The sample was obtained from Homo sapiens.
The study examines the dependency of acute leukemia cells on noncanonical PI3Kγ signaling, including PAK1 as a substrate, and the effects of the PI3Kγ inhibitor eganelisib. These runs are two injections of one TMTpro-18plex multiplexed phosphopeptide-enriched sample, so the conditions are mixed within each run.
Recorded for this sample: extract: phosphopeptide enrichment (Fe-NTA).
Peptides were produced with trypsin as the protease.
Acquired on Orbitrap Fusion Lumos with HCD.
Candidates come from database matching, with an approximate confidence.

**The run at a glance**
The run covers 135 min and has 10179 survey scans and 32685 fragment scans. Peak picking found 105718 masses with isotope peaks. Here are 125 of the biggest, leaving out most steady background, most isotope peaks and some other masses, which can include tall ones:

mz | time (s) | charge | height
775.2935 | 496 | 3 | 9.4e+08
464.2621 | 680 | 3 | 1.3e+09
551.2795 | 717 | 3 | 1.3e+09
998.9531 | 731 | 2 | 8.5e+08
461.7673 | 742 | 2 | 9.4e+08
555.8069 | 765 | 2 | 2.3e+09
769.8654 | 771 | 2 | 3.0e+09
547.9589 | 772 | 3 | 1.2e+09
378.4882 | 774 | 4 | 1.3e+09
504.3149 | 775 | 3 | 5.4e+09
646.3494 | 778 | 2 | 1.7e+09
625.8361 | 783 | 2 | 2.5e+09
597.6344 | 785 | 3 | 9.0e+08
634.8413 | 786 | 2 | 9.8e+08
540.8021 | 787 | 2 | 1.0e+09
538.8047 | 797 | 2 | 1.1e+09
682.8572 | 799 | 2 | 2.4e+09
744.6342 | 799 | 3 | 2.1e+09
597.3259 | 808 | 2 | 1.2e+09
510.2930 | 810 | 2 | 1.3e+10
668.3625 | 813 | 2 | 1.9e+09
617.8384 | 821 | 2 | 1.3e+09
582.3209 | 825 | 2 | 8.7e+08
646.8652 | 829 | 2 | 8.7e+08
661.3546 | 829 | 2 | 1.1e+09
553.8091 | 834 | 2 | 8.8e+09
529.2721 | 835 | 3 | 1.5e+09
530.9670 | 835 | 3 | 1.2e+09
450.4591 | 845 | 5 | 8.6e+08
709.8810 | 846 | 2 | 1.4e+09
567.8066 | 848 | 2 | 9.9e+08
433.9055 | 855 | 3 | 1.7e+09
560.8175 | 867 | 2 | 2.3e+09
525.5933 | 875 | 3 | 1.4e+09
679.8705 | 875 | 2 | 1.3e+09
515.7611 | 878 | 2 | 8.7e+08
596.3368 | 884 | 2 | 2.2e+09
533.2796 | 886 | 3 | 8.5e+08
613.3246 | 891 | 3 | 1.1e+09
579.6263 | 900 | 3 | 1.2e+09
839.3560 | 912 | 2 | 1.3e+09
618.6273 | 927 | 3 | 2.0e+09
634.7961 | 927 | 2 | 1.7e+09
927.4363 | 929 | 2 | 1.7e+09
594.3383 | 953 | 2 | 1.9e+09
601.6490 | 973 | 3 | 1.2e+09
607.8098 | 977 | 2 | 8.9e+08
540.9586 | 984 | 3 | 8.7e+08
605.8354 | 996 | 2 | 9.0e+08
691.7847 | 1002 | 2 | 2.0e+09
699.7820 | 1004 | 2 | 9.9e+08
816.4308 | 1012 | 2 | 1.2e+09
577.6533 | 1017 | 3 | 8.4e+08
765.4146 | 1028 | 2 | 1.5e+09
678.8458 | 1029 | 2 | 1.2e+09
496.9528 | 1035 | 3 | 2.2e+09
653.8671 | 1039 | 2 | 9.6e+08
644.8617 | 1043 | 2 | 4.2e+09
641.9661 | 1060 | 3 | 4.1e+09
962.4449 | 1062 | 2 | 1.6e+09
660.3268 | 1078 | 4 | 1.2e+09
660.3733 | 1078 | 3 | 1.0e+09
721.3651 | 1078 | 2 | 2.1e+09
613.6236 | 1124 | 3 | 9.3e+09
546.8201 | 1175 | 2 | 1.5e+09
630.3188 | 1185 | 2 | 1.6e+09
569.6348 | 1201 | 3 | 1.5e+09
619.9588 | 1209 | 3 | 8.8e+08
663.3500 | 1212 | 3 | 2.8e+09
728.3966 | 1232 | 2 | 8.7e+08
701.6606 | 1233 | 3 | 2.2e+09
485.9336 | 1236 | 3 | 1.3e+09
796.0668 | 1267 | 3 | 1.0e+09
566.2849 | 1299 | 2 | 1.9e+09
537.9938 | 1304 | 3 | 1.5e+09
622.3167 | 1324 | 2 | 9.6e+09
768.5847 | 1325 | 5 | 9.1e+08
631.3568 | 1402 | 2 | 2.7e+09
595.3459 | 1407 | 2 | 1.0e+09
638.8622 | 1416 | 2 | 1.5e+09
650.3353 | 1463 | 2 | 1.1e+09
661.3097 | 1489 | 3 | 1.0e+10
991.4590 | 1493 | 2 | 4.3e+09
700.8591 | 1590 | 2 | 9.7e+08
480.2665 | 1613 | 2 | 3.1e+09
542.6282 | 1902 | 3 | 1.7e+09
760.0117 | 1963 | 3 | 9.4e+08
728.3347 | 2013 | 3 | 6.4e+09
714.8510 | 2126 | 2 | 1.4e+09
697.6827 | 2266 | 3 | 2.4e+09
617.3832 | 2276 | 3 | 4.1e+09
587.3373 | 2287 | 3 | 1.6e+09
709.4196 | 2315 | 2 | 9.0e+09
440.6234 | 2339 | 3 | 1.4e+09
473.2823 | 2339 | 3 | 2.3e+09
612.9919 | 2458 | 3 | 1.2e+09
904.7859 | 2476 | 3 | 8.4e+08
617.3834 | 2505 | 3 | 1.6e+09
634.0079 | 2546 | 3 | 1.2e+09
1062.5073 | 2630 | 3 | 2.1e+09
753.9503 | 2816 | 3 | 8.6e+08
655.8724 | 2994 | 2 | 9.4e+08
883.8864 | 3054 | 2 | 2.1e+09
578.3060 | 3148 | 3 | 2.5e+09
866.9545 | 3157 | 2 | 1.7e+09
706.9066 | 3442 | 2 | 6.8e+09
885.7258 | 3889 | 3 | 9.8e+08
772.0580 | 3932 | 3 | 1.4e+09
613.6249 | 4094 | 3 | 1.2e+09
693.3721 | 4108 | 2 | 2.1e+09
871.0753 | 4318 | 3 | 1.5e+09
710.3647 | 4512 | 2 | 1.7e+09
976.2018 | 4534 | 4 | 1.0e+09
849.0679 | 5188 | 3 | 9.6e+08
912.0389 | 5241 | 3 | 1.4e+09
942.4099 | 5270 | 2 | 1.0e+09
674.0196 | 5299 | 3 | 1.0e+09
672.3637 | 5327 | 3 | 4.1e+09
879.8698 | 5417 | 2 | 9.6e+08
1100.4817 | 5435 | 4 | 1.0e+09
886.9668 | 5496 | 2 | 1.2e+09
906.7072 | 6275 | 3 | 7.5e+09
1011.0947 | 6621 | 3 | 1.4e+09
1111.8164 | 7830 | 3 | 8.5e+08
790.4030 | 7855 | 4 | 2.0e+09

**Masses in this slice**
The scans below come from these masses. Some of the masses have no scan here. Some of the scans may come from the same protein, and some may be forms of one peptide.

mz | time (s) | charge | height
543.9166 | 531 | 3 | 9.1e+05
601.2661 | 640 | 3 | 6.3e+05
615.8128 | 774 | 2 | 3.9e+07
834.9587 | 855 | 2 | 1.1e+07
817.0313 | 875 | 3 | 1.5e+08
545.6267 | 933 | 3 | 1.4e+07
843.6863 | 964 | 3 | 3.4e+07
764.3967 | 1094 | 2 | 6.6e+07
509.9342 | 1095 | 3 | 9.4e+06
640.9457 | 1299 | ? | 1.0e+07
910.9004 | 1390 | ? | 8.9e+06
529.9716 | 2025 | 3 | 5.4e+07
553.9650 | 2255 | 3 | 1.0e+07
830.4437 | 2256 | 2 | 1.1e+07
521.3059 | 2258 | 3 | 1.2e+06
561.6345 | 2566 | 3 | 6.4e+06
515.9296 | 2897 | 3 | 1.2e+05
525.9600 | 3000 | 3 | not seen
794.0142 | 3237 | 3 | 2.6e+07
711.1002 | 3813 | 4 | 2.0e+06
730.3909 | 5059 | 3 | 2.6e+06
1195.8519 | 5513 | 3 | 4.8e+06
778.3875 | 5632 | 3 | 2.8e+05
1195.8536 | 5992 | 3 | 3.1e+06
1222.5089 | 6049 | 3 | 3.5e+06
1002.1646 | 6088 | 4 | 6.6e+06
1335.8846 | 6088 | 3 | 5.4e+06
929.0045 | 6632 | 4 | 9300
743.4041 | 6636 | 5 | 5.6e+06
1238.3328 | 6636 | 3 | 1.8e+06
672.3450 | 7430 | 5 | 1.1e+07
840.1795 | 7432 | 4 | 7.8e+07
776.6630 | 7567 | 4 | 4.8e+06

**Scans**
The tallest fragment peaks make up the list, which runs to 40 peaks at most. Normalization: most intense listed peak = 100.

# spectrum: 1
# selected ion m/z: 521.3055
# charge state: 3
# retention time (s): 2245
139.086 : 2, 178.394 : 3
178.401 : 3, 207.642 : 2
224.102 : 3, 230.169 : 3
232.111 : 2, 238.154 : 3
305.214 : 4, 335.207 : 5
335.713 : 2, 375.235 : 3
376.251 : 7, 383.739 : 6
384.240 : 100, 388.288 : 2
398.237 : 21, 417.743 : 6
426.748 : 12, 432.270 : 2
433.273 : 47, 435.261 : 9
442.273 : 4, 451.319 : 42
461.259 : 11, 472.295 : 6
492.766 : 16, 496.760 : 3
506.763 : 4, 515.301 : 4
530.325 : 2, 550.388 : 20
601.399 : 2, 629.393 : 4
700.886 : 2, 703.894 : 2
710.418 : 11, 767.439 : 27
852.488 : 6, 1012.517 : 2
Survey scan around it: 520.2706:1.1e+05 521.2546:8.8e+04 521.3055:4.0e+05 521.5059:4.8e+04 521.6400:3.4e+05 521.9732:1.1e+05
What each peak is: 224.102: int. S(-h2o)PG, 305.214: whole tag, 376.251: b1, 433.273: b2, 451.319: y1, 515.301: precursor-H2O^3+, 530.325: b3, 550.388: y2, 601.399: a4, 629.393: b4, 710.418: y3, 767.439: y4, 852.488: b7, 1012.517: b8
Shortlist: {"(tmtpro)-AGPVS(-h2o)PGC(cam)VK(tmtpro)": "very likely"}
Source protein: Protein mono-ADP-ribosyltransferase PARP10 (PARP10, Q53GL7)

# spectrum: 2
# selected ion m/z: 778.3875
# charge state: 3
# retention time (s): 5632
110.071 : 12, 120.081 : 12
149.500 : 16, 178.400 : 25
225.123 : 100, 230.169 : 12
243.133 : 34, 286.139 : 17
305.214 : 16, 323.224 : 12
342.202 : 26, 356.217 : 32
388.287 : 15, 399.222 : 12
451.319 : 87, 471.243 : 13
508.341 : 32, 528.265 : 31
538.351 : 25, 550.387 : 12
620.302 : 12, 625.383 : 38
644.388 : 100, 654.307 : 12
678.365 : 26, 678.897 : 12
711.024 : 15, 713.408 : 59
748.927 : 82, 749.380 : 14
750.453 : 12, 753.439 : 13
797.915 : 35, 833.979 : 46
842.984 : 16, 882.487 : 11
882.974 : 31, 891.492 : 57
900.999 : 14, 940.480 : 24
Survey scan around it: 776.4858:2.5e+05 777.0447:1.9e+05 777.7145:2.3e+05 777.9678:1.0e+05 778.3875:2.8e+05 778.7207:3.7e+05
What each peak is: 225.123: b2-H2O, 243.133: b2, 286.139: int. LDG, 305.214: whole tag, 342.202: int. LLD, 356.217: b3, 399.222: int. LLDG, 451.319: y1, 471.243: b4, 528.265: b5, 538.351: y2, 625.383: y3, 644.388: y9^2+, 678.897: y10-H3PO4^2+, 753.439: y4, 797.915: y12-H3PO4^2+, 882.974: y14-H3PO4^2+, 940.480: y15-H3PO4^2+
Shortlist: {"(ac)-SLLDGLAS(ph)S(ph)PRAPLQSSK(tmtpro)": "near certain"}
Source protein: Transforming growth factor beta regulator 1 (TBRG1, Q3YBR2)

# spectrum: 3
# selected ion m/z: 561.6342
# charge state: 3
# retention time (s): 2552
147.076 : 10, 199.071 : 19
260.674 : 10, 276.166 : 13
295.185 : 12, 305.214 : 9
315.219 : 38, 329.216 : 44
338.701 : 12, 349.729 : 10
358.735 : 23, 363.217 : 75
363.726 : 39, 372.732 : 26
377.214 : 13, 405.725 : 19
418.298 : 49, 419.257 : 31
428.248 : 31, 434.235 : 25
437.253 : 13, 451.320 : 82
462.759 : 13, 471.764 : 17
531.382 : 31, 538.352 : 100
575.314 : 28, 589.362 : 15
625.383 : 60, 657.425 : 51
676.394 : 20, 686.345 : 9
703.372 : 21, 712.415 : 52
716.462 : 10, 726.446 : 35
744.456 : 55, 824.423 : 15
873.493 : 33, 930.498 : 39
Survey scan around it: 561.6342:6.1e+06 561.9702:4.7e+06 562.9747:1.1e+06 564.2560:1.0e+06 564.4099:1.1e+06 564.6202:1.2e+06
What each peak is: 260.674: y2-H2O^2+, 305.214: whole tag, 418.298: b1, 451.320: y1, 531.382: b2, 538.352: y2, 625.383: y3, 657.425: b4-H3PO4, 712.415: y4, 744.456: b5-H3PO4, 824.423: b5-H2O, 873.493: b6-H3PO4
Shortlist: {"(tmtpro)-LLS(ph)GSESSSK(tmtpro)": "near certain"}
Source protein: Protein FAM133B (FAM133B, Q5BKY9)

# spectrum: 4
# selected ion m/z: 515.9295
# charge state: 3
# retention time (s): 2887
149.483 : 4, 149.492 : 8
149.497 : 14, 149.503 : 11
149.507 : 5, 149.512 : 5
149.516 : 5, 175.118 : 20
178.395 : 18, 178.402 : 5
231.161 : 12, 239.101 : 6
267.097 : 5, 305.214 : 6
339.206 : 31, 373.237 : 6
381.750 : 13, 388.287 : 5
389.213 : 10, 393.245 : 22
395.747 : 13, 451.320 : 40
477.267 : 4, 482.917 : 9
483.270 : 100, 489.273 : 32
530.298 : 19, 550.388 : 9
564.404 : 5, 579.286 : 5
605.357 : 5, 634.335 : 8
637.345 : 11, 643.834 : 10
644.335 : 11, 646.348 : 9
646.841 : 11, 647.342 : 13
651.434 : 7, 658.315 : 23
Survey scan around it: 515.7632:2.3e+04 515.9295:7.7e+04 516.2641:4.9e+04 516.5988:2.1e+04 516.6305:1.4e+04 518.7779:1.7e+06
What each peak is: 175.118: y1, 231.161: b1^2+, 305.214: whole tag, 339.206: b3-H3PO4^2+, 389.213: y3, 395.747: b4-H3PO4^2+, 483.270: precursor-H3PO4^3+, 530.298: b7-H3PO4^2+, 579.286: b7^2+, 637.345: b9-H3PO4^2+, 658.315: y6
Shortlist: {"(tmtpro)-RFS(ph)LPGDVDR": "near certain"}
Source protein: All trans-polyprenyl-diphosphate synthase PDSS1 (PDSS1, Q5T2R2)

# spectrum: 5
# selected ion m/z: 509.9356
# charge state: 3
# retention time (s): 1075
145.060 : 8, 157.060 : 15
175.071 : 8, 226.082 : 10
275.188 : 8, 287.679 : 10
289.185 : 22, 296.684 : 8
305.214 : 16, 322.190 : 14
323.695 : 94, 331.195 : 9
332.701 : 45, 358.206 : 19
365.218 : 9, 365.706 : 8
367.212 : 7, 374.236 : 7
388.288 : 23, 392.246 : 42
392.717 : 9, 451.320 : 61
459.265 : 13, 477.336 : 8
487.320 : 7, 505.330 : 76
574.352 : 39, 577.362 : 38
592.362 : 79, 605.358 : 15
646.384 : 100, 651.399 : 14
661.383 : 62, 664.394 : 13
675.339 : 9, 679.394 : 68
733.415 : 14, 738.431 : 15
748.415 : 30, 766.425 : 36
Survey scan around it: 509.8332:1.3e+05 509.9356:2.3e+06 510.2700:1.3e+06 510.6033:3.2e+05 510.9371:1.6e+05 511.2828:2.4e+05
What each peak is: 157.060: int. SS-H2O, 175.071: int. SS, 289.185: y3-H3PO4^2+, 305.214: whole tag, 332.701: y4-H3PO4^2+, 392.246: b1, 451.320: y1, 477.336: a2, 487.320: b2-H2O, 505.330: b2, 574.352: b3-H2O, 577.362: y3-H3PO4, 592.362: b3, 651.399: a4, 661.383: b4-H2O, 664.394: y4-H3PO4, 675.339: y3, 679.394: b4, 738.431: a5, 748.415: b5-H2O, 766.425: b5
Shortlist: {"(tmtpro)-SLSSSSS(ph)GK(tmtpro)": "near certain"}
Source protein: Isoform 2 of Coiled-coil domain-containing protein 50 (CCDC50, Q8IVM0-2)

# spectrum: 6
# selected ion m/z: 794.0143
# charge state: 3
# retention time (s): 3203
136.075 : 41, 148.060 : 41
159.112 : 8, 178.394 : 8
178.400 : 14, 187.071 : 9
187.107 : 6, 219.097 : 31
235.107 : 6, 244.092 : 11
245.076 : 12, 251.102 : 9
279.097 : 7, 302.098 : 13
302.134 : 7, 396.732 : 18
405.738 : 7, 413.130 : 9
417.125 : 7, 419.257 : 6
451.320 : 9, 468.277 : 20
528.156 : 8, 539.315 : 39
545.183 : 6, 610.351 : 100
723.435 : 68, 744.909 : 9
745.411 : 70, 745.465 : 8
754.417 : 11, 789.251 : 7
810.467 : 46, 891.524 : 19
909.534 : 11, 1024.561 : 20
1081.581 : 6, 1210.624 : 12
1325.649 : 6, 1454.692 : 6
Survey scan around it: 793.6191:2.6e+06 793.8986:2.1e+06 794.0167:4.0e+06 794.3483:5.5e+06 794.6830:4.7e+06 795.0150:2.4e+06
What each peak is: 136.075: Imm-Y, 148.060: y1, 159.112: int. SV-CO, 187.071: int. GE, 187.107: int. SV, 219.097: y2, 235.107: int. YA, 244.092: int. EN, 245.076: int. ED, 251.102: int. DY-CO, 279.097: int. DY, 302.098: int. DGE, 302.134: int. SVD, 417.125: int. DGED, 468.277: b1, 539.315: b2, 610.351: b3, 723.435: b4, 810.467: b5, 891.524: b6-H2O, 909.534: b6, 1024.561: b7, 1081.581: b8, 1210.624: b9, 1325.649: b10, 1454.692: b11
Shortlist: {"(tmtpro)-YAALSVDGEDENEGEDYAE": "near certain"}
Source protein: Eukaryotic translation initiation factor 4B (EIF4B, P23588)

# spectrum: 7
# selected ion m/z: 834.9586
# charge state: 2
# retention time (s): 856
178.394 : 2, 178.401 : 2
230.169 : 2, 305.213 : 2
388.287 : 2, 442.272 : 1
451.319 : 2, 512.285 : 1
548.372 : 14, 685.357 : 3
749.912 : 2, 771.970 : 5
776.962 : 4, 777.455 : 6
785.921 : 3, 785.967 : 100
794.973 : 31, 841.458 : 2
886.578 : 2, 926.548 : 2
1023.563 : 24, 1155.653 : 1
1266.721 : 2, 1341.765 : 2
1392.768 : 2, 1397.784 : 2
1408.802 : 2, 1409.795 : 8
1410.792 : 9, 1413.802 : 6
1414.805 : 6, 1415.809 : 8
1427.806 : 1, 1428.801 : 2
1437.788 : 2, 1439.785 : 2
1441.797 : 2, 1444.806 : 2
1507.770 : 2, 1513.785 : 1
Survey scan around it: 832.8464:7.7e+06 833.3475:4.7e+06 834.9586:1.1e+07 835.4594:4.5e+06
What each peak is: 305.213: whole tag, 442.272: b1, 451.319: y1, 512.285: b6-H3PO4^2+, 548.372: y2, 685.357: b3, 785.967: precursor-H3PO4^2+, 841.458: b4, 886.578: y5-H3PO4, 1023.563: b6-H3PO4
Shortlist: {"(tmtpro)-HQDRLS(ph)PK(tmtpro)": "near certain"}
Source protein: Isoform 2 of Coiled-coil domain-containing protein 50 (CCDC50, Q8IVM0-2)

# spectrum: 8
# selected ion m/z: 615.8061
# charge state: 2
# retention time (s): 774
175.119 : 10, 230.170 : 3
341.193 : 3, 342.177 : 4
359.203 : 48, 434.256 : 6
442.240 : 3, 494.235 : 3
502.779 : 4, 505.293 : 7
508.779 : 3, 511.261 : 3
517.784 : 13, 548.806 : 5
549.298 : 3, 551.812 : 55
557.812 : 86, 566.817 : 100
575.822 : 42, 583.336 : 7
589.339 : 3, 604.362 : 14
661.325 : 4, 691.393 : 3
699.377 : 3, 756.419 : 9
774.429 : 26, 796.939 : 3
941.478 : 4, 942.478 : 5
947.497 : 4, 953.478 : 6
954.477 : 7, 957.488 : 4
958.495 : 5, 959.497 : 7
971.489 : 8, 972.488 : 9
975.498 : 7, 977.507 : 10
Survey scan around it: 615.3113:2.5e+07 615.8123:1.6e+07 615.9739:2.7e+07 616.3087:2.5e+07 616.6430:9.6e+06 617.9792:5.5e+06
What each peak is: 175.119: y1, 341.193: y3-H2O, 342.177: y3-NH3, 359.203: y3, 434.256: b1, 442.240: y4-H3PO4, 505.293: b2, 566.817: precursor-H3PO4^2+, 604.362: b3, 691.393: b4, 699.377: y7-H3PO4, 774.429: b5-H3PO4
Shortlist: {"(tmtpro)-EAVST(ph)PSR": "near certain"}
Source protein: Isoform 2 of Coiled-coil domain-containing protein 50 (CCDC50, Q8IVM0-2) (or a close relative)

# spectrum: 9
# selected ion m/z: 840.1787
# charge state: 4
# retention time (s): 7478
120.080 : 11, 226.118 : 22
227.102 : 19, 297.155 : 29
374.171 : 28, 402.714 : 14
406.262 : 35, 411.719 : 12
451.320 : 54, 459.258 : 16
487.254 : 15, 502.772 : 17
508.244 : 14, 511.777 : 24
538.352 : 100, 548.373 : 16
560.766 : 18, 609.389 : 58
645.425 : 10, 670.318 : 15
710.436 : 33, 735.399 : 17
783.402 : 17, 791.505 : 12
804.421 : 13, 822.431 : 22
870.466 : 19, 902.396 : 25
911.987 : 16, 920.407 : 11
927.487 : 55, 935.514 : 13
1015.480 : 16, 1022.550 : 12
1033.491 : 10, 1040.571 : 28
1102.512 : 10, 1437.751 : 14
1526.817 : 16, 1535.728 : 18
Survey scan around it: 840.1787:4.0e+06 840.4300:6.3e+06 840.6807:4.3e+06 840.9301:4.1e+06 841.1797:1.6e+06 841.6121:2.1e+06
What each peak is: 120.080: Imm-F, 226.118: int. PQ, 227.102: int. PE, 297.155: int. PQA, 374.171: int. PEF, 406.262: b1, 451.320: y1, 487.254: int. PEFI, 538.352: y2, 609.389: y3, 670.318: b3, 710.436: y4, 735.399: b4-H3PO4, 822.431: b5-H3PO4, 870.466: y5, 902.396: b5-H2O, 911.987: y14^2+, 920.407: b5, 927.487: y6, 935.514: b6-H3PO4, 1015.480: b6-H2O, 1022.550: b7-H3PO4, 1033.491: b6, 1040.571: y7, 1102.512: b7-H2O, 1437.751: b11-H3PO4, 1526.817: y11, 1535.728: b11
Shortlist: {"(tmtpro)-TPS(ph)YSISSTLNPQAPEFILGC(cam)TASK(tmtpro)": "very likely"}
Source protein: Ubiquitin carboxyl-terminal hydrolase 10 (USP10, Q14694)

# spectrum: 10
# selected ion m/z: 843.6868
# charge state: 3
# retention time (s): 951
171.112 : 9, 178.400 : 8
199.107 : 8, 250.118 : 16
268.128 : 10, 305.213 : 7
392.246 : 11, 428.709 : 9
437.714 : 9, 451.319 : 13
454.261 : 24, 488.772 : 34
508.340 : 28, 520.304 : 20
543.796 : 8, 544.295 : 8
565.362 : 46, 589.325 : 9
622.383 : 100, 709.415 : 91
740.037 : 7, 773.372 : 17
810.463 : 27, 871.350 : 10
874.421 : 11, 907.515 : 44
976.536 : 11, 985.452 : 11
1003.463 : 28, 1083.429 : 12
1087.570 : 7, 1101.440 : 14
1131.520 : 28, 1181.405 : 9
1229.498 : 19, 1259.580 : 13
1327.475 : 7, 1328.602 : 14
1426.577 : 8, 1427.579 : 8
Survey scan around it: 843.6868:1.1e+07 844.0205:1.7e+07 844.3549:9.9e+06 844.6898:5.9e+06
What each peak is: 171.112: int. PT-CO, 199.107: int. PT, 305.213: whole tag, 392.246: b1, 451.319: y1, 454.261: y7^2+, 488.772: y8-H3PO4^2+, 508.340: y2, 520.304: b2, 565.362: y3, 589.325: b3-H3PO4, 622.383: y4, 709.415: y5, 810.463: y6, 871.350: b5-H3PO4, 907.515: y7, 976.536: y8-H3PO4, 1101.440: b7-H3PO4, 1181.405: b7-H2O, 1229.498: b8-H3PO4, 1327.475: b8
Shortlist: {"(tmtpro)-SQS(ph)S(ph)DTEQQS(ph)PTSGGGK(tmtpro)": "very likely", "(tmtpro)-SQS(ph)SDT(ph)EQQS(ph)PTSGGGK(tmtpro)": "long shot"}
Source protein: Eukaryotic translation initiation factor 4B (EIF4B, P23588)

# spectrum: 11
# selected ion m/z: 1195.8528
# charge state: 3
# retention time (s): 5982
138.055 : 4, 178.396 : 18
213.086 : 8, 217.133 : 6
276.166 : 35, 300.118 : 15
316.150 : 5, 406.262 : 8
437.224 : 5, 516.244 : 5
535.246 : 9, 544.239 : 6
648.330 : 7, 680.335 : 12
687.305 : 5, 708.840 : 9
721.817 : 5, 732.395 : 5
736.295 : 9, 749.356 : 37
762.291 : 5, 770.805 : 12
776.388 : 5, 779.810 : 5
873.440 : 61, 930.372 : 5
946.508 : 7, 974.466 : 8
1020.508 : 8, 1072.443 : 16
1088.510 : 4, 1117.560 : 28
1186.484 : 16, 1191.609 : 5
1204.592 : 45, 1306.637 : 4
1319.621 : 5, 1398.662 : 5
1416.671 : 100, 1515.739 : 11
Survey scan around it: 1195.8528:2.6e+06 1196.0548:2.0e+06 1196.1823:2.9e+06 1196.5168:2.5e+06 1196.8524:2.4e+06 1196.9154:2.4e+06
What each peak is: 213.086: int. PD, 276.166: y2, 300.118: int. PDS, 316.150: int. SDI, 406.262: b1, 437.224: y9^2+, 535.246: y5, 544.239: int. PDSPF, 648.330: y6, 680.335: b3, 708.840: y14^2+, 749.356: b4-H3PO4, 776.388: y8, 873.440: y9, 974.466: b6-H3PO4, 1020.508: y10, 1072.443: b6, 1088.510: b7-H3PO4, 1117.560: y11, 1186.484: b7, 1204.592: y12, 1319.621: y13, 1398.662: y14-H2O, 1416.671: y14, 1515.739: y15
Shortlist: {"(tmtpro)-TC(cam)NS(ph)PQNS(ph)TDSVSDIVPDSPFPGALGSDTR": "toss-up", "(tmtpro)-TC(cam)NS(ph)PQNST(ph)DSVSDIVPDSPFPGALGSDTR": "long shot", "(tmtpro)-TC(cam)NS(ph)PQNSTDS(ph)VSDIVPDSPFPGALGSDTR": "long shot"}
Source protein: Ubiquitin carboxyl-terminal hydrolase 10 (USP10, Q14694)

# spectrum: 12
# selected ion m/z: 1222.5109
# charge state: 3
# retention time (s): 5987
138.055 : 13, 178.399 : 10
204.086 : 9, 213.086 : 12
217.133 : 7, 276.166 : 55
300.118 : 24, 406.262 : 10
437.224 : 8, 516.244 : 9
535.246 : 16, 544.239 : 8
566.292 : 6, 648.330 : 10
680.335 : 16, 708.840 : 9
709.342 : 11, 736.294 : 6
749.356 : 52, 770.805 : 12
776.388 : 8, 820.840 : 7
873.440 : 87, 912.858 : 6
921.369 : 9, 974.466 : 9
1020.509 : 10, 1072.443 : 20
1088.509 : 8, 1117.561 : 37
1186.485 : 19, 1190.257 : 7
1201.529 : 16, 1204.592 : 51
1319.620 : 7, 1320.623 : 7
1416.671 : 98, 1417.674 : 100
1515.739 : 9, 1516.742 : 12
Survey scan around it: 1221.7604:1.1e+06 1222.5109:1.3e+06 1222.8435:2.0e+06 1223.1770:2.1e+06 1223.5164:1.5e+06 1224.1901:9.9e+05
What each peak is: 213.086: int. PD, 276.166: y2, 300.118: int. PDS, 406.262: b1, 437.224: y9^2+, 535.246: y5, 544.239: int. PDSPF, 566.292: b2, 648.330: y6, 680.335: b3, 708.840: y14^2+, 709.342: y14^2+ isotope, 749.356: b4-H3PO4, 776.388: y8, 873.440: y9, 974.466: b6-H3PO4, 1020.509: y10, 1072.443: b6, 1088.509: b7-H3PO4, 1117.561: y11, 1186.485: b7, 1204.592: y12, 1319.620: y13, 1320.623: y13 isotope, 1416.671: y14, 1417.674: y14 isotope, 1515.739: y15, 1516.742: y15 isotope
Shortlist: {"(tmtpro)-TC(cam)NS(ph)PQNS(ph)TDSVS(ph)DIVPDSPFPGALGSDTR": "long shot", "(tmtpro)-TC(cam)NS(ph)PQNS(ph)TDS(ph)VSDIVPDSPFPGALGSDTR": "long shot", "(tmtpro)-TC(cam)NS(ph)PQNST(ph)DSVS(ph)DIVPDSPFPGALGSDTR": "long shot", "(tmtpro)-TC(cam)NS(ph)PQNST(ph)DS(ph)VSDIVPDSPFPGALGSDTR": "long shot"}
Source protein: Ubiquitin carboxyl-terminal hydrolase 10 (USP10, Q14694)

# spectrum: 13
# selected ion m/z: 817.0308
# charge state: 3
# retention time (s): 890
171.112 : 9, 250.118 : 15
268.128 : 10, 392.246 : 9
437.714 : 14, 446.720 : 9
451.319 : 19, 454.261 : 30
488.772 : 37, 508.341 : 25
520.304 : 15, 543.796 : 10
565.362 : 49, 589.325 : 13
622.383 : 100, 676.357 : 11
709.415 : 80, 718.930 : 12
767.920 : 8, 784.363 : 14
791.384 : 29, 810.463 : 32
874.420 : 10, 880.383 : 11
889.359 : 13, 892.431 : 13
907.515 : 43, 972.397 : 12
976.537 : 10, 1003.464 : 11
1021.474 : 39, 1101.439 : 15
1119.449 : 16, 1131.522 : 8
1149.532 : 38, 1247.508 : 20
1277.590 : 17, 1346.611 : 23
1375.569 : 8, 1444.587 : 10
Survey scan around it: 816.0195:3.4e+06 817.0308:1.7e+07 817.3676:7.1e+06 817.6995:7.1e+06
Against scan 10, this peptide measures about 79.97 Da lighter. Shared peaks include that scan's y1, y2, y3, y4, y5, y6, y7 and y7^2+. Moved by the same mass: that scan's b8 to 1247.508.
What each peak is: 392.246: b1, 451.319: y1, 454.261: y7^2+, 488.772: y8-H3PO4^2+, 508.341: y2, 520.304: b2, 565.362: y3, 589.325: b3-H3PO4, 622.383: y4, 676.357: b4-H3PO4, 709.415: y5, 784.363: precursor-H3PO4^3+, 791.384: b5-H3PO4, 810.463: y6, 889.359: b5, 892.431: b6-H3PO4, 907.515: y7, 972.397: b6-H2O, 976.537: y8-H3PO4, 1021.474: b7-H3PO4, 1101.439: b7-H2O, 1119.449: b7, 1149.532: b8-H3PO4, 1247.508: b8, 1277.590: b9-H3PO4, 1375.569: b9, 1444.587: b10-H3PO4
Shortlist: {"(tmtpro)-SQS(ph)SDTEQQS(ph)PTSGGGK(tmtpro)": "likely", "(tmtpro)-SQSS(ph)DTEQQS(ph)PTSGGGK(tmtpro)": "long shot"}
Source protein: Eukaryotic translation initiation factor 4B (EIF4B, P23588)

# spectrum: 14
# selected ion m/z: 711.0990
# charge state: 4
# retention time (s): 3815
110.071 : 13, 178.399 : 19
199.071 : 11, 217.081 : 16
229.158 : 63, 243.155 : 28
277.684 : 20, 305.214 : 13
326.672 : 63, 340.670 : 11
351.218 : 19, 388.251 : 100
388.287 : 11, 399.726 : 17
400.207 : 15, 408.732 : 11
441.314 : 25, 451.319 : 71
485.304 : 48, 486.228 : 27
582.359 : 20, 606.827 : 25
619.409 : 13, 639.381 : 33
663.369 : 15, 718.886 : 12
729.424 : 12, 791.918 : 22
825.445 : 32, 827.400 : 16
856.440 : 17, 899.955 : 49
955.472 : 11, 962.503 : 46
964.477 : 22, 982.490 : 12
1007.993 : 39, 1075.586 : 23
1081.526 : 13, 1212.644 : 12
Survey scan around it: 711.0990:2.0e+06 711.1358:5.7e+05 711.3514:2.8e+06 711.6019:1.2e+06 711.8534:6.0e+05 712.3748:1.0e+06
What each peak is: 110.071: Imm-H, 199.071: int. SE-H2O, 217.081: int. SE, 305.214: whole tag, 451.319: y1, 485.304: b2-H3PO4, 486.228: b1, 582.359: y2, 606.827: y8^2+, 639.381: y3, 663.369: y9^2+, 718.886: y10-NH3^2+, 729.424: b4-H3PO4, 791.918: y11^2+, 825.445: y5, 827.400: b4, 856.440: y12^2+, 899.955: y13^2+, 955.472: y14-H2O^2+, 962.503: y6, 964.477: y14^2+, 1007.993: y15^2+, 1075.586: y7, 1081.526: y16^2+, 1212.644: y8
Shortlist: {"(tmtpro)-T(ph)PPFSESEEQLHLHDAGMK(tmtpro)": "near certain"}
Source protein: Isoform 2 of Coiled-coil domain-containing protein 50 (CCDC50, Q8IVM0-2)

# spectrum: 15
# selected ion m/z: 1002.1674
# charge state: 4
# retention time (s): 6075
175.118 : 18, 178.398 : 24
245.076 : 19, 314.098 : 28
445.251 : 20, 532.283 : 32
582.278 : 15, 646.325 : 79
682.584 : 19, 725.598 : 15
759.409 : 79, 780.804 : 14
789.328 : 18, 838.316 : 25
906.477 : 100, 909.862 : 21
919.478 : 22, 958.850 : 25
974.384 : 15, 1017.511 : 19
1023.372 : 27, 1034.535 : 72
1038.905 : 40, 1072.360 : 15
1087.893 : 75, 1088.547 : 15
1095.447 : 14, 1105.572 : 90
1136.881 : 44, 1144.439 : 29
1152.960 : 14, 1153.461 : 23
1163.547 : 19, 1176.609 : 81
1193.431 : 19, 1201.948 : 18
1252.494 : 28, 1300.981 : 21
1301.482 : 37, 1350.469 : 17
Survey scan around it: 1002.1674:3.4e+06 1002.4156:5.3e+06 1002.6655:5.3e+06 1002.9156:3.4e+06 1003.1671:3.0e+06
What each peak is: 175.118: y1, 245.076: int. ED, 445.251: y4, 532.283: y5, 582.278: b7^2+, 646.325: y6, 759.409: y7, 780.804: b10^2+, 789.328: b11-H3PO4^2+, 838.316: b11^2+, 906.477: y8, 919.478: b5, 958.850: b14-H3PO4^2+, 1017.511: y9-NH3, 1023.372: b15-H3PO4^2+, 1034.535: y9, 1072.360: b15^2+, 1087.893: b16-H3PO4^2+, 1088.547: y10-NH3, 1105.572: y10, 1136.881: b16^2+, 1144.439: b17-H3PO4^2+, 1163.547: b7, 1176.609: y11, 1193.431: b17^2+, 1201.948: b18-H3PO4^2+, 1350.469: b20-NH3^2+
Shortlist: {"(tmtpro)-VREDDEDS(ph)DDDGS(ph)DEEIDESLAAQFLNSGNVR": "near certain"}
Source protein: E3 ubiquitin-protein ligase TRIP12 (TRIP12, Q14669)

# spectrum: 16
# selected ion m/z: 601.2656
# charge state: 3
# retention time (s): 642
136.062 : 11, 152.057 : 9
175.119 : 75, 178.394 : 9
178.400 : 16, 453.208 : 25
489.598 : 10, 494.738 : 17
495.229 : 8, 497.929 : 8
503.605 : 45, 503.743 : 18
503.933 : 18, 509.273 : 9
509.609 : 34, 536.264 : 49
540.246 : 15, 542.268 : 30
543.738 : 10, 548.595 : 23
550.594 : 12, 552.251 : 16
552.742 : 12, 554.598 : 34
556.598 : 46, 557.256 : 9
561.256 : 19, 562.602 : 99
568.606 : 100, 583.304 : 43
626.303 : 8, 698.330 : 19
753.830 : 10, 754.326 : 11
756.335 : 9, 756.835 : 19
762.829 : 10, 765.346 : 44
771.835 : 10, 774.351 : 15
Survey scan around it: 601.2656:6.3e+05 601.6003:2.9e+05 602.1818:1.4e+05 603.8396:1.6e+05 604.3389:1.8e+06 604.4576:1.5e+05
What each peak is: 175.119: y1, 453.208: y3, 503.743: y8-H3PO4^2+, 561.256: y9-H3PO4^2+, 568.606: precursor-H3PO4^3+, 583.304: b2, 626.303: b8-H3PO4^2+, 698.330: b3, 765.346: b10-H3PO4^2+
Shortlist: {"(tmtpro)-YDDRGS(ph)RDYDR": "near certain"}
Source protein: Eukaryotic translation initiation factor 4B (EIF4B, P23588)

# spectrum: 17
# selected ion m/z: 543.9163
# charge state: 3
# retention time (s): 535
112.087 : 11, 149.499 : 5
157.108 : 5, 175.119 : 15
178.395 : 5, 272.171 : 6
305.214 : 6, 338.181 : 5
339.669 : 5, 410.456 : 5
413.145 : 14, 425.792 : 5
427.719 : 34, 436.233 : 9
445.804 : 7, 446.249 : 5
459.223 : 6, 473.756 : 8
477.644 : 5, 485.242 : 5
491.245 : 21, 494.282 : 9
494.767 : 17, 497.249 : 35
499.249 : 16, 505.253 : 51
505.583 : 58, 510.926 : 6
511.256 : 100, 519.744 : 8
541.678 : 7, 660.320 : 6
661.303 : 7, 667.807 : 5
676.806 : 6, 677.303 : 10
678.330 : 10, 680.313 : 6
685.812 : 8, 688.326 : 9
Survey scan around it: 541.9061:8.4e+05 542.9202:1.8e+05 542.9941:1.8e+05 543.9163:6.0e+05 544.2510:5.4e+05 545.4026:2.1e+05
What each peak is: 112.087: Imm-R-NH3, 157.108: y1-H2O, 175.119: y1, 305.214: whole tag, 338.181: y2, 339.669: y5-H3PO4^2+, 427.719: b4^2+, 494.282: y3, 511.256: precursor-H3PO4^3+, 519.744: b6-H3PO4^2+, 678.330: y5-H3PO4
Shortlist: {"(tmtpro)-DRYDS(ph)DRYR": "near certain"}
Source protein: Eukaryotic translation initiation factor 4B (EIF4B, P23588)

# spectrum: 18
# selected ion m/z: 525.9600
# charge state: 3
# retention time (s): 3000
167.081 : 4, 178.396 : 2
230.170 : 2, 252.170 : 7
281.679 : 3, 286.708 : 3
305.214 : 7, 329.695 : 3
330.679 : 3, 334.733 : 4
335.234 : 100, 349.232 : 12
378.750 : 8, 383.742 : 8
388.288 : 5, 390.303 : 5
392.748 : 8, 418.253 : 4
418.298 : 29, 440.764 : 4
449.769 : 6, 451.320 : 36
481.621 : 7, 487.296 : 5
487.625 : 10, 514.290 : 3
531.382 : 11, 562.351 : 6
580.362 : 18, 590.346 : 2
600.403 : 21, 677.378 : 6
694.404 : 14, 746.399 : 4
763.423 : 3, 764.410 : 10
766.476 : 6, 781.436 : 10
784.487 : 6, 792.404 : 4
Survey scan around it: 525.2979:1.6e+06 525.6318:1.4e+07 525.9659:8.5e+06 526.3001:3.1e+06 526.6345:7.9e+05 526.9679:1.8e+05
What each peak is: 281.679: y2-H2O^2+, 305.214: whole tag, 390.303: a1, 418.298: b1, 451.320: y1, 531.382: b2, 562.351: y2-H2O, 580.362: y2, 600.403: b3-H3PO4, 677.378: y3-NH3, 694.404: y3, 763.423: y4-H2O, 764.410: y4-NH3, 781.436: y4, 784.487: b5-H3PO4
Shortlist: {"(tmtpro)-LLS(ph)PSNEK(tmtpro)": "near certain"}
Source protein: Ubiquitin carboxyl-terminal hydrolase 10 (USP10, Q14694)

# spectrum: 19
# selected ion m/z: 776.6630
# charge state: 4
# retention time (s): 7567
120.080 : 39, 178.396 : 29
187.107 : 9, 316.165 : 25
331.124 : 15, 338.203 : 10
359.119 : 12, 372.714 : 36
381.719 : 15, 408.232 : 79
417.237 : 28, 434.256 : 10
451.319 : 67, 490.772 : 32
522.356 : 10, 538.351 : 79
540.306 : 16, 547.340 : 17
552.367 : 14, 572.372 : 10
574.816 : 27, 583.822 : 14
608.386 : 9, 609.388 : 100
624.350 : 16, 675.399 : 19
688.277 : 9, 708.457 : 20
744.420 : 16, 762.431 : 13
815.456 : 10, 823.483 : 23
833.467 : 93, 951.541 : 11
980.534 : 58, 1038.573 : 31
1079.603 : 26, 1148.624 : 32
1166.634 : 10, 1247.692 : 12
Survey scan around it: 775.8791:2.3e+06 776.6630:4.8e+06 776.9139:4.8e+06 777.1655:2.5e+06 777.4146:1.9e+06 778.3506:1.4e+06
What each peak is: 120.080: Imm-F, 187.107: int. VS, 331.124: int. SEN, 359.119: int. END, 434.256: b1, 451.319: y1, 538.351: y2, 547.340: b2, 609.388: y3, 675.399: b3, 708.457: y4, 744.420: b4-H2O, 762.431: b4, 815.456: b5-H2O, 823.483: y5, 833.467: b5, 951.541: y6, 980.534: b6, 1038.573: y7, 1079.603: b7, 1148.624: b8-H2O, 1166.634: b8, 1247.692: b9-H2O
Shortlist: {"(tmtpro)-EIQSAFVSVLSENDELSQDVASK(tmtpro)": "near certain"}
Source protein: Proteasome adapter and scaffold protein ECM29 (ECPAS, Q5VYK3)

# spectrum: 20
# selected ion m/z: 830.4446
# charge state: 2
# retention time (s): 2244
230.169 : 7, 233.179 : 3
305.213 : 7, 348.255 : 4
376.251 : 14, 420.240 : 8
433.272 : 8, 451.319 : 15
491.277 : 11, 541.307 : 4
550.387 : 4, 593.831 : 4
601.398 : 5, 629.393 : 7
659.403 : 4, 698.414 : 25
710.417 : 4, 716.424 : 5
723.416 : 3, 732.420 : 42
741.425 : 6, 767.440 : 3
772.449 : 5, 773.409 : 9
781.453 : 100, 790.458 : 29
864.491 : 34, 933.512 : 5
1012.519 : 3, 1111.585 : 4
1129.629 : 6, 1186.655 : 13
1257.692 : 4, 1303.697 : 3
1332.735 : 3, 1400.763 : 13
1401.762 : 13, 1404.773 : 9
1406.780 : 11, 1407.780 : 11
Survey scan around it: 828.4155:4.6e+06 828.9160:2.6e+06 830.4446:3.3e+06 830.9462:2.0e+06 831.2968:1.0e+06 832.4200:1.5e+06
Compared with scan 1, the neutral mass is about 97.98 Da heavier. The peaks in common include that scan's b1, b2, b4, y1, y2, y3 and y4.
What each peak is: 305.213: whole tag, 348.255: a1, 376.251: b1, 433.272: b2, 451.319: y1, 550.387: y2, 593.831: y9-H3PO4^2+, 601.398: a4, 629.393: b4, 698.414: b5-H3PO4, 710.417: y3, 767.440: y4, 781.453: precursor-H3PO4^2+, 864.491: y5, 933.512: y6-H3PO4, 1012.519: b8-H3PO4, 1111.585: b9-H3PO4, 1129.629: y8-H3PO4, 1186.655: y9-H3PO4
Shortlist: {"(tmtpro)-AGPVS(ph)PGC(cam)VK(tmtpro)": "near certain"}
Source protein: Protein mono-ADP-ribosyltransferase PARP10 (PARP10, Q53GL7)

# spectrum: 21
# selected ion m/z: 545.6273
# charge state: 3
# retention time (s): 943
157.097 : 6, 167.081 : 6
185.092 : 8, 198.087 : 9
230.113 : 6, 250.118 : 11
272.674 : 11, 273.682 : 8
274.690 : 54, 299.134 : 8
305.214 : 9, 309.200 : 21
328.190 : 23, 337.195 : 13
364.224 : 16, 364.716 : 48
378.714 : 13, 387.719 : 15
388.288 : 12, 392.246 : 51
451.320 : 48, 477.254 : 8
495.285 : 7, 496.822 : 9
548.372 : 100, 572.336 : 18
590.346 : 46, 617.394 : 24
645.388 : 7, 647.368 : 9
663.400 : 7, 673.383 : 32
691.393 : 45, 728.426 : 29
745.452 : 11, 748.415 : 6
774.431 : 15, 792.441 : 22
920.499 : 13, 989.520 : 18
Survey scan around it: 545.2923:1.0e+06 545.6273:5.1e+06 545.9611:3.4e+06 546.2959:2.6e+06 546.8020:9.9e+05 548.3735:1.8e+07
What each peak is: 230.113: int. TQ, 274.690: y2^2+, 305.214: whole tag, 309.200: y3-H3PO4^2+, 392.246: b1, 451.320: y1, 548.372: y2, 572.336: b3-H2O, 590.346: b3, 617.394: y3-H3PO4, 663.400: a4, 673.383: b4-H2O, 691.393: b4, 745.452: y4-H3PO4, 774.431: b5-H2O, 792.441: b5, 920.499: b6, 989.520: b7-H3PO4
Shortlist: {"(tmtpro)-SPTTTQS(ph)PK(tmtpro)": "near certain"}
Source protein: E3 ubiquitin-protein ligase TRIP12 (TRIP12, Q14669)

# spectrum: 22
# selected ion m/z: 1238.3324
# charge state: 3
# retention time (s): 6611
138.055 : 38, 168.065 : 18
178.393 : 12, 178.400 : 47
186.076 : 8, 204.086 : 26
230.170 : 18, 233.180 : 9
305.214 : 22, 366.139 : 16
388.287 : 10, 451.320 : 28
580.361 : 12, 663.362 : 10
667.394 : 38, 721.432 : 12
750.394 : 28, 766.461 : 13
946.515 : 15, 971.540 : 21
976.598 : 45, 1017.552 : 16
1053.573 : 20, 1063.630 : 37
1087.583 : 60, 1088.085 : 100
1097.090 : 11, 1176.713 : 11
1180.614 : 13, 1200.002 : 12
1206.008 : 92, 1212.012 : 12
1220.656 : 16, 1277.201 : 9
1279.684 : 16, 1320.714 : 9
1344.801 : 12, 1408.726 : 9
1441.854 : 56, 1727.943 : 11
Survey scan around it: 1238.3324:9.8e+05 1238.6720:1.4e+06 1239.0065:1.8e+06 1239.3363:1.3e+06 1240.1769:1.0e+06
What each peak is: 305.214: whole tag, 451.320: y1, 580.361: y2, 663.362: b4, 667.394: y3, 721.432: y11^2+, 750.394: b5, 766.461: y4, 946.515: b7, 971.540: b13^2+, 976.598: y6, 1017.552: b8, 1063.630: y7, 1087.583: b15-H3PO4^2+, 1088.085: b15-H3PO4^2+ isotope, 1176.713: y8, 1180.614: b9, 1279.684: b10, 1344.801: y10, 1408.726: b11, 1441.854: y11
Shortlist: {"(tmtpro)-PSSSSPVAYVETK(tmtpro)YS(ph)PPAISPLVSEK(tmtpro)": "near certain"}
Source protein: Ubiquitin carboxyl-terminal hydrolase 10 (USP10, Q14694)

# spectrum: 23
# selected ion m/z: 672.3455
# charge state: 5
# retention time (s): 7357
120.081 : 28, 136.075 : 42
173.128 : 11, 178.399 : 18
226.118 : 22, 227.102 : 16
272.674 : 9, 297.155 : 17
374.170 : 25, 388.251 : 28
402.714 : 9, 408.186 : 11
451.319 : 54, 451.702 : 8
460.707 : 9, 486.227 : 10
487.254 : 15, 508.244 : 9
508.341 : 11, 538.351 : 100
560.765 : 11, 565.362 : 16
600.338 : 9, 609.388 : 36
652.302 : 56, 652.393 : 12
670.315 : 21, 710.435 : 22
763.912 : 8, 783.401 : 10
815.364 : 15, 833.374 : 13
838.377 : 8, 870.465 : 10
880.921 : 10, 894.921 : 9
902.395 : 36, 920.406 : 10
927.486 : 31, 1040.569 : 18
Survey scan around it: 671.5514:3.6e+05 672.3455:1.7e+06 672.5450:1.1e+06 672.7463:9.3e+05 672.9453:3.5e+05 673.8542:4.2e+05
The same neutral mass as scan 9, at another charge, but 2 min earlier. A modification may sit on another residue here, which would move the fragments between the two sites. Recurring here: that scan's b5, y1, y2, y3, y4, y5, y6 and y7.
What each peak is: 120.081: Imm-F, 136.075: Imm-Y, 226.118: int. PQ, 227.102: int. PE, 297.155: int. PQA, 374.170: int. PEF, 451.319: y1, 486.227: b1, 487.254: int. PEFI, 538.351: y2, 600.338: int. PEFIL, 609.388: y3, 652.302: b3-H2O, 670.315: b3, 710.435: y4, 763.912: y11^2+, 815.364: b4-H2O, 833.374: b4, 870.465: y5, 902.395: b5-H2O, 920.406: b5, 927.486: y6, 1040.569: y7
Shortlist: {"(tmtpro)-T(ph)PSYSISSTLNPQAPEFILGC(cam)TASK(tmtpro)": "near certain"}
Source protein: Ubiquitin carboxyl-terminal hydrolase 10 (USP10, Q14694)

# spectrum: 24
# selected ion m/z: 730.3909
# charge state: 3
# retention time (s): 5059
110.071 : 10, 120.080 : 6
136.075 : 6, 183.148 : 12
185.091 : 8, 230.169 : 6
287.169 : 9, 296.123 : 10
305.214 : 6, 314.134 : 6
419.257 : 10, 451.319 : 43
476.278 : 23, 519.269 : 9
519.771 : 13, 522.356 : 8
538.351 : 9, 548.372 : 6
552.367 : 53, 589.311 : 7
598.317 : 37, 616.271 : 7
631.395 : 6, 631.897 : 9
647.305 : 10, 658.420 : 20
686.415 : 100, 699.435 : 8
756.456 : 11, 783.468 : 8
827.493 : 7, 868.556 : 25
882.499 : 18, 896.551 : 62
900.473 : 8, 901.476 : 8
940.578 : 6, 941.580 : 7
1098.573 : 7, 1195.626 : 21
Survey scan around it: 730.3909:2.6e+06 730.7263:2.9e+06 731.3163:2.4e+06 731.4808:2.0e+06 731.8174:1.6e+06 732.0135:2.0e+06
What each peak is: 120.080: Imm-F, 185.091: int. PS, 296.123: int. PSE-H2O, 305.214: whole tag, 314.134: int. PSE, 419.257: b1, 451.319: y1, 476.278: b2, 552.367: y2, 598.317: y9-H3PO4^2+, 647.305: y9^2+, 658.420: a4, 686.415: b4, 699.435: y3, 756.456: y4, 783.468: b5, 868.556: a6, 882.499: y6-H3PO4, 896.551: b6, 1098.573: y8-H3PO4, 1195.626: y9-H3PO4
Shortlist: {"(tmtpro)-NGPLPIPSEGS(ph)GFTK(tmtpro)": "very likely", "(tmtpro)-NGPLPIPS(ph)EGSGFTK(tmtpro)": "long shot"}
Source protein: Proteasome adapter and scaffold protein ECM29 (ECPAS, Q5VYK3)

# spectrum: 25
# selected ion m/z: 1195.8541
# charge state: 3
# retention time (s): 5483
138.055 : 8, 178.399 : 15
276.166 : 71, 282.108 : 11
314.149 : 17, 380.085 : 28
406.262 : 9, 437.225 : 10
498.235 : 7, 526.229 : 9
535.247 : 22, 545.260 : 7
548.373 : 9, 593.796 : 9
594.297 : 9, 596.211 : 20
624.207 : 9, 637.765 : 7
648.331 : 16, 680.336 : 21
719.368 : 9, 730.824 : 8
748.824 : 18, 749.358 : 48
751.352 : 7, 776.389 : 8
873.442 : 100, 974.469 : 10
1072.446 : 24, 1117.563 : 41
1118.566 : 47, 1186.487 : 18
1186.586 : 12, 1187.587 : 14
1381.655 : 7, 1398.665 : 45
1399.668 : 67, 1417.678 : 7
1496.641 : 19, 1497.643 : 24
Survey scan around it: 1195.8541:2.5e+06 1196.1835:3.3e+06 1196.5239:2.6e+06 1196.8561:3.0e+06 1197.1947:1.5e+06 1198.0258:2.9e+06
What each peak is: 276.166: y2, 380.085: int. PDS(ph), 406.262: b1, 437.225: y9^2+, 535.247: y5, 593.796: y12-H3PO4^2+, 594.297: y12-H3PO4^2+ isotope, 624.207: int. PDS(ph)PF, 648.331: y6, 680.336: b3, 719.368: y7, 748.824: y14^2+, 749.358: b4-H3PO4, 776.389: y8, 873.442: y9, 974.469: b6-H3PO4, 1072.446: b6, 1117.563: y11, 1118.566: y11 isotope, 1186.487: b7, 1186.586: y12-H3PO4, 1187.587: y12-H3PO4 isotope, 1398.665: y14-H3PO4, 1399.668: y14-H3PO4 isotope, 1496.641: y14, 1497.643: y14 isotope
Shortlist: {"(tmtpro)-TC(cam)NS(ph)PQNSTDSVSDIVPDS(ph)PFPGALGSDTR": "very likely"}
Source protein: Ubiquitin carboxyl-terminal hydrolase 10 (USP10, Q14694)

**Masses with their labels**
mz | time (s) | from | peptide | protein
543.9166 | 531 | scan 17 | (tmtpro)-DRYDS(ph)DRYR | EIF4B
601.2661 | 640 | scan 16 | (tmtpro)-YDDRGS(ph)RDYDR | EIF4B
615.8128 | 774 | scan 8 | (tmtpro)-EAVST(ph)PSR | CCDC50 (or a close relative)
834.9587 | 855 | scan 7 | (tmtpro)-HQDRLS(ph)PK(tmtpro) | CCDC50
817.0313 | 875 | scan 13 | (tmtpro)-SQS(ph)SDTEQQS(ph)PTSGGGK(tmtpro) (site uncertain) | EIF4B
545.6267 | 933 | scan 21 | (tmtpro)-SPTTTQS(ph)PK(tmtpro) | TRIP12
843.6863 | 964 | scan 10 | (tmtpro)-SQS(ph)S(ph)DTEQQS(ph)PTSGGGK(tmtpro) (site uncertain) | EIF4B
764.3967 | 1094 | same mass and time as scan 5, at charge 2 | (tmtpro)-SLSSSSS(ph)GK(tmtpro) | CCDC50
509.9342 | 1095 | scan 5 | (tmtpro)-SLSSSSS(ph)GK(tmtpro) | CCDC50
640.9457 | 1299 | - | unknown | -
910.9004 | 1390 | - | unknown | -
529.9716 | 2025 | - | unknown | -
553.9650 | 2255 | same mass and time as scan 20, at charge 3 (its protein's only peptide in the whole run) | (tmtpro)-AGPVS(ph)PGC(cam)VK(tmtpro) | PARP10 (rests on one peptide)
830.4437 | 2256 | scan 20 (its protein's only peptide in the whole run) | (tmtpro)-AGPVS(ph)PGC(cam)VK(tmtpro) | PARP10 (rests on one peptide)
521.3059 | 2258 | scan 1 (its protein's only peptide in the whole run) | (tmtpro)-AGPVS(-h2o)PGC(cam)VK(tmtpro) | PARP10 (rests on one peptide)
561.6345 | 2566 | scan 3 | (tmtpro)-LLS(ph)GSESSSK(tmtpro) | FAM133B
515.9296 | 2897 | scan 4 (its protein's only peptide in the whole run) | (tmtpro)-RFS(ph)LPGDVDR | PDSS1 (rests on one peptide)
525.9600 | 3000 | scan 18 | (tmtpro)-LLS(ph)PSNEK(tmtpro) | USP10
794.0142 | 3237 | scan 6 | (tmtpro)-YAALSVDGEDENEGEDYAE | EIF4B
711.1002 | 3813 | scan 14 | (tmtpro)-T(ph)PPFSESEEQLHLHDAGMK(tmtpro) | CCDC50
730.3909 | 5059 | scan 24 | (tmtpro)-NGPLPIPSEGS(ph)GFTK(tmtpro) (site uncertain) | ECPAS
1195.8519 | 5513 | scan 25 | (tmtpro)-TC(cam)NS(ph)PQNSTDSVSDIVPDS(ph)PFPGALGSDTR | USP10
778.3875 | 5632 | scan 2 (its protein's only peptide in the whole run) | (ac)-SLLDGLAS(ph)S(ph)PRAPLQSSK(tmtpro) | TBRG1 (rests on one peptide)
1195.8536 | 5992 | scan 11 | (tmtpro)-TC(cam)NS(ph)PQNS(ph)TDSVSDIVPDSPFPGALGSDTR (site uncertain) | USP10
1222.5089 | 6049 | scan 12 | (tmtpro)-TC(cam)NS(ph)PQNS(ph)TDSVS(ph)DIVPDSPFPGALGSDTR (site uncertain) | USP10
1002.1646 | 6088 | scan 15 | (tmtpro)-VREDDEDS(ph)DDDGS(ph)DEEIDESLAAQFLNSGNVR | TRIP12
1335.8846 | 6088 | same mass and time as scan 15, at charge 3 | (tmtpro)-VREDDEDS(ph)DDDGS(ph)DEEIDESLAAQFLNSGNVR | TRIP12
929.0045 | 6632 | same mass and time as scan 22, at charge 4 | (tmtpro)-PSSSSPVAYVETK(tmtpro)YS(ph)PPAISPLVSEK(tmtpro) | USP10
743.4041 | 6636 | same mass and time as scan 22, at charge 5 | (tmtpro)-PSSSSPVAYVETK(tmtpro)YS(ph)PPAISPLVSEK(tmtpro) | USP10
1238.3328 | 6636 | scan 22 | (tmtpro)-PSSSSPVAYVETK(tmtpro)YS(ph)PPAISPLVSEK(tmtpro) | USP10
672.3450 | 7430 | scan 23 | (tmtpro)-T(ph)PSYSISSTLNPQAPEFILGC(cam)TASK(tmtpro) | USP10
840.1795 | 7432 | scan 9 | (tmtpro)-TPS(ph)YSISSTLNPQAPEFILGC(cam)TASK(tmtpro) | USP10
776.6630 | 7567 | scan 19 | (tmtpro)-EIQSAFVSVLSENDELSQDVASK(tmtpro) | ECPAS

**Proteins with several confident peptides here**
- Scans 5, 7, 8 and 14: 4 peptides of Isoform 2 of Coiled-coil domain-containing protein 50 (CCDC50, Q8IVM0-2). These scans cover residues 203-211, 271-278, 310-328 and 334-341 of its 482 residues. 1 of the peptides could also come from a close relative.
- Scans 6, 10, 13, 16 and 17: 4 peptides of Eukaryotic translation initiation factor 4B (EIF4B, P23588). These scans cover residues 226-234, 258-268, 495-511 and 593-611 of its 611 residues.
- Scans 9, 11, 12, 18, 22, 23 and 25: 4 peptides of Ubiquitin carboxyl-terminal hydrolase 10 (USP10, Q14694). These scans cover residues 74-98, 208-237, 351-376 and 545-552 of its 798 residues.
- Scans 15 and 21: 2 peptides of E3 ubiquitin-protein ligase TRIP12 (TRIP12, Q14669). These scans cover residues 1030-1038 and 1310-1341 of its 1992 residues.
- Scans 19 and 24: 2 peptides of Proteasome adapter and scaffold protein ECM29 (ECPAS, Q5VYK3). These scans cover residues 823-837 and 985-1007 of its 1845 residues.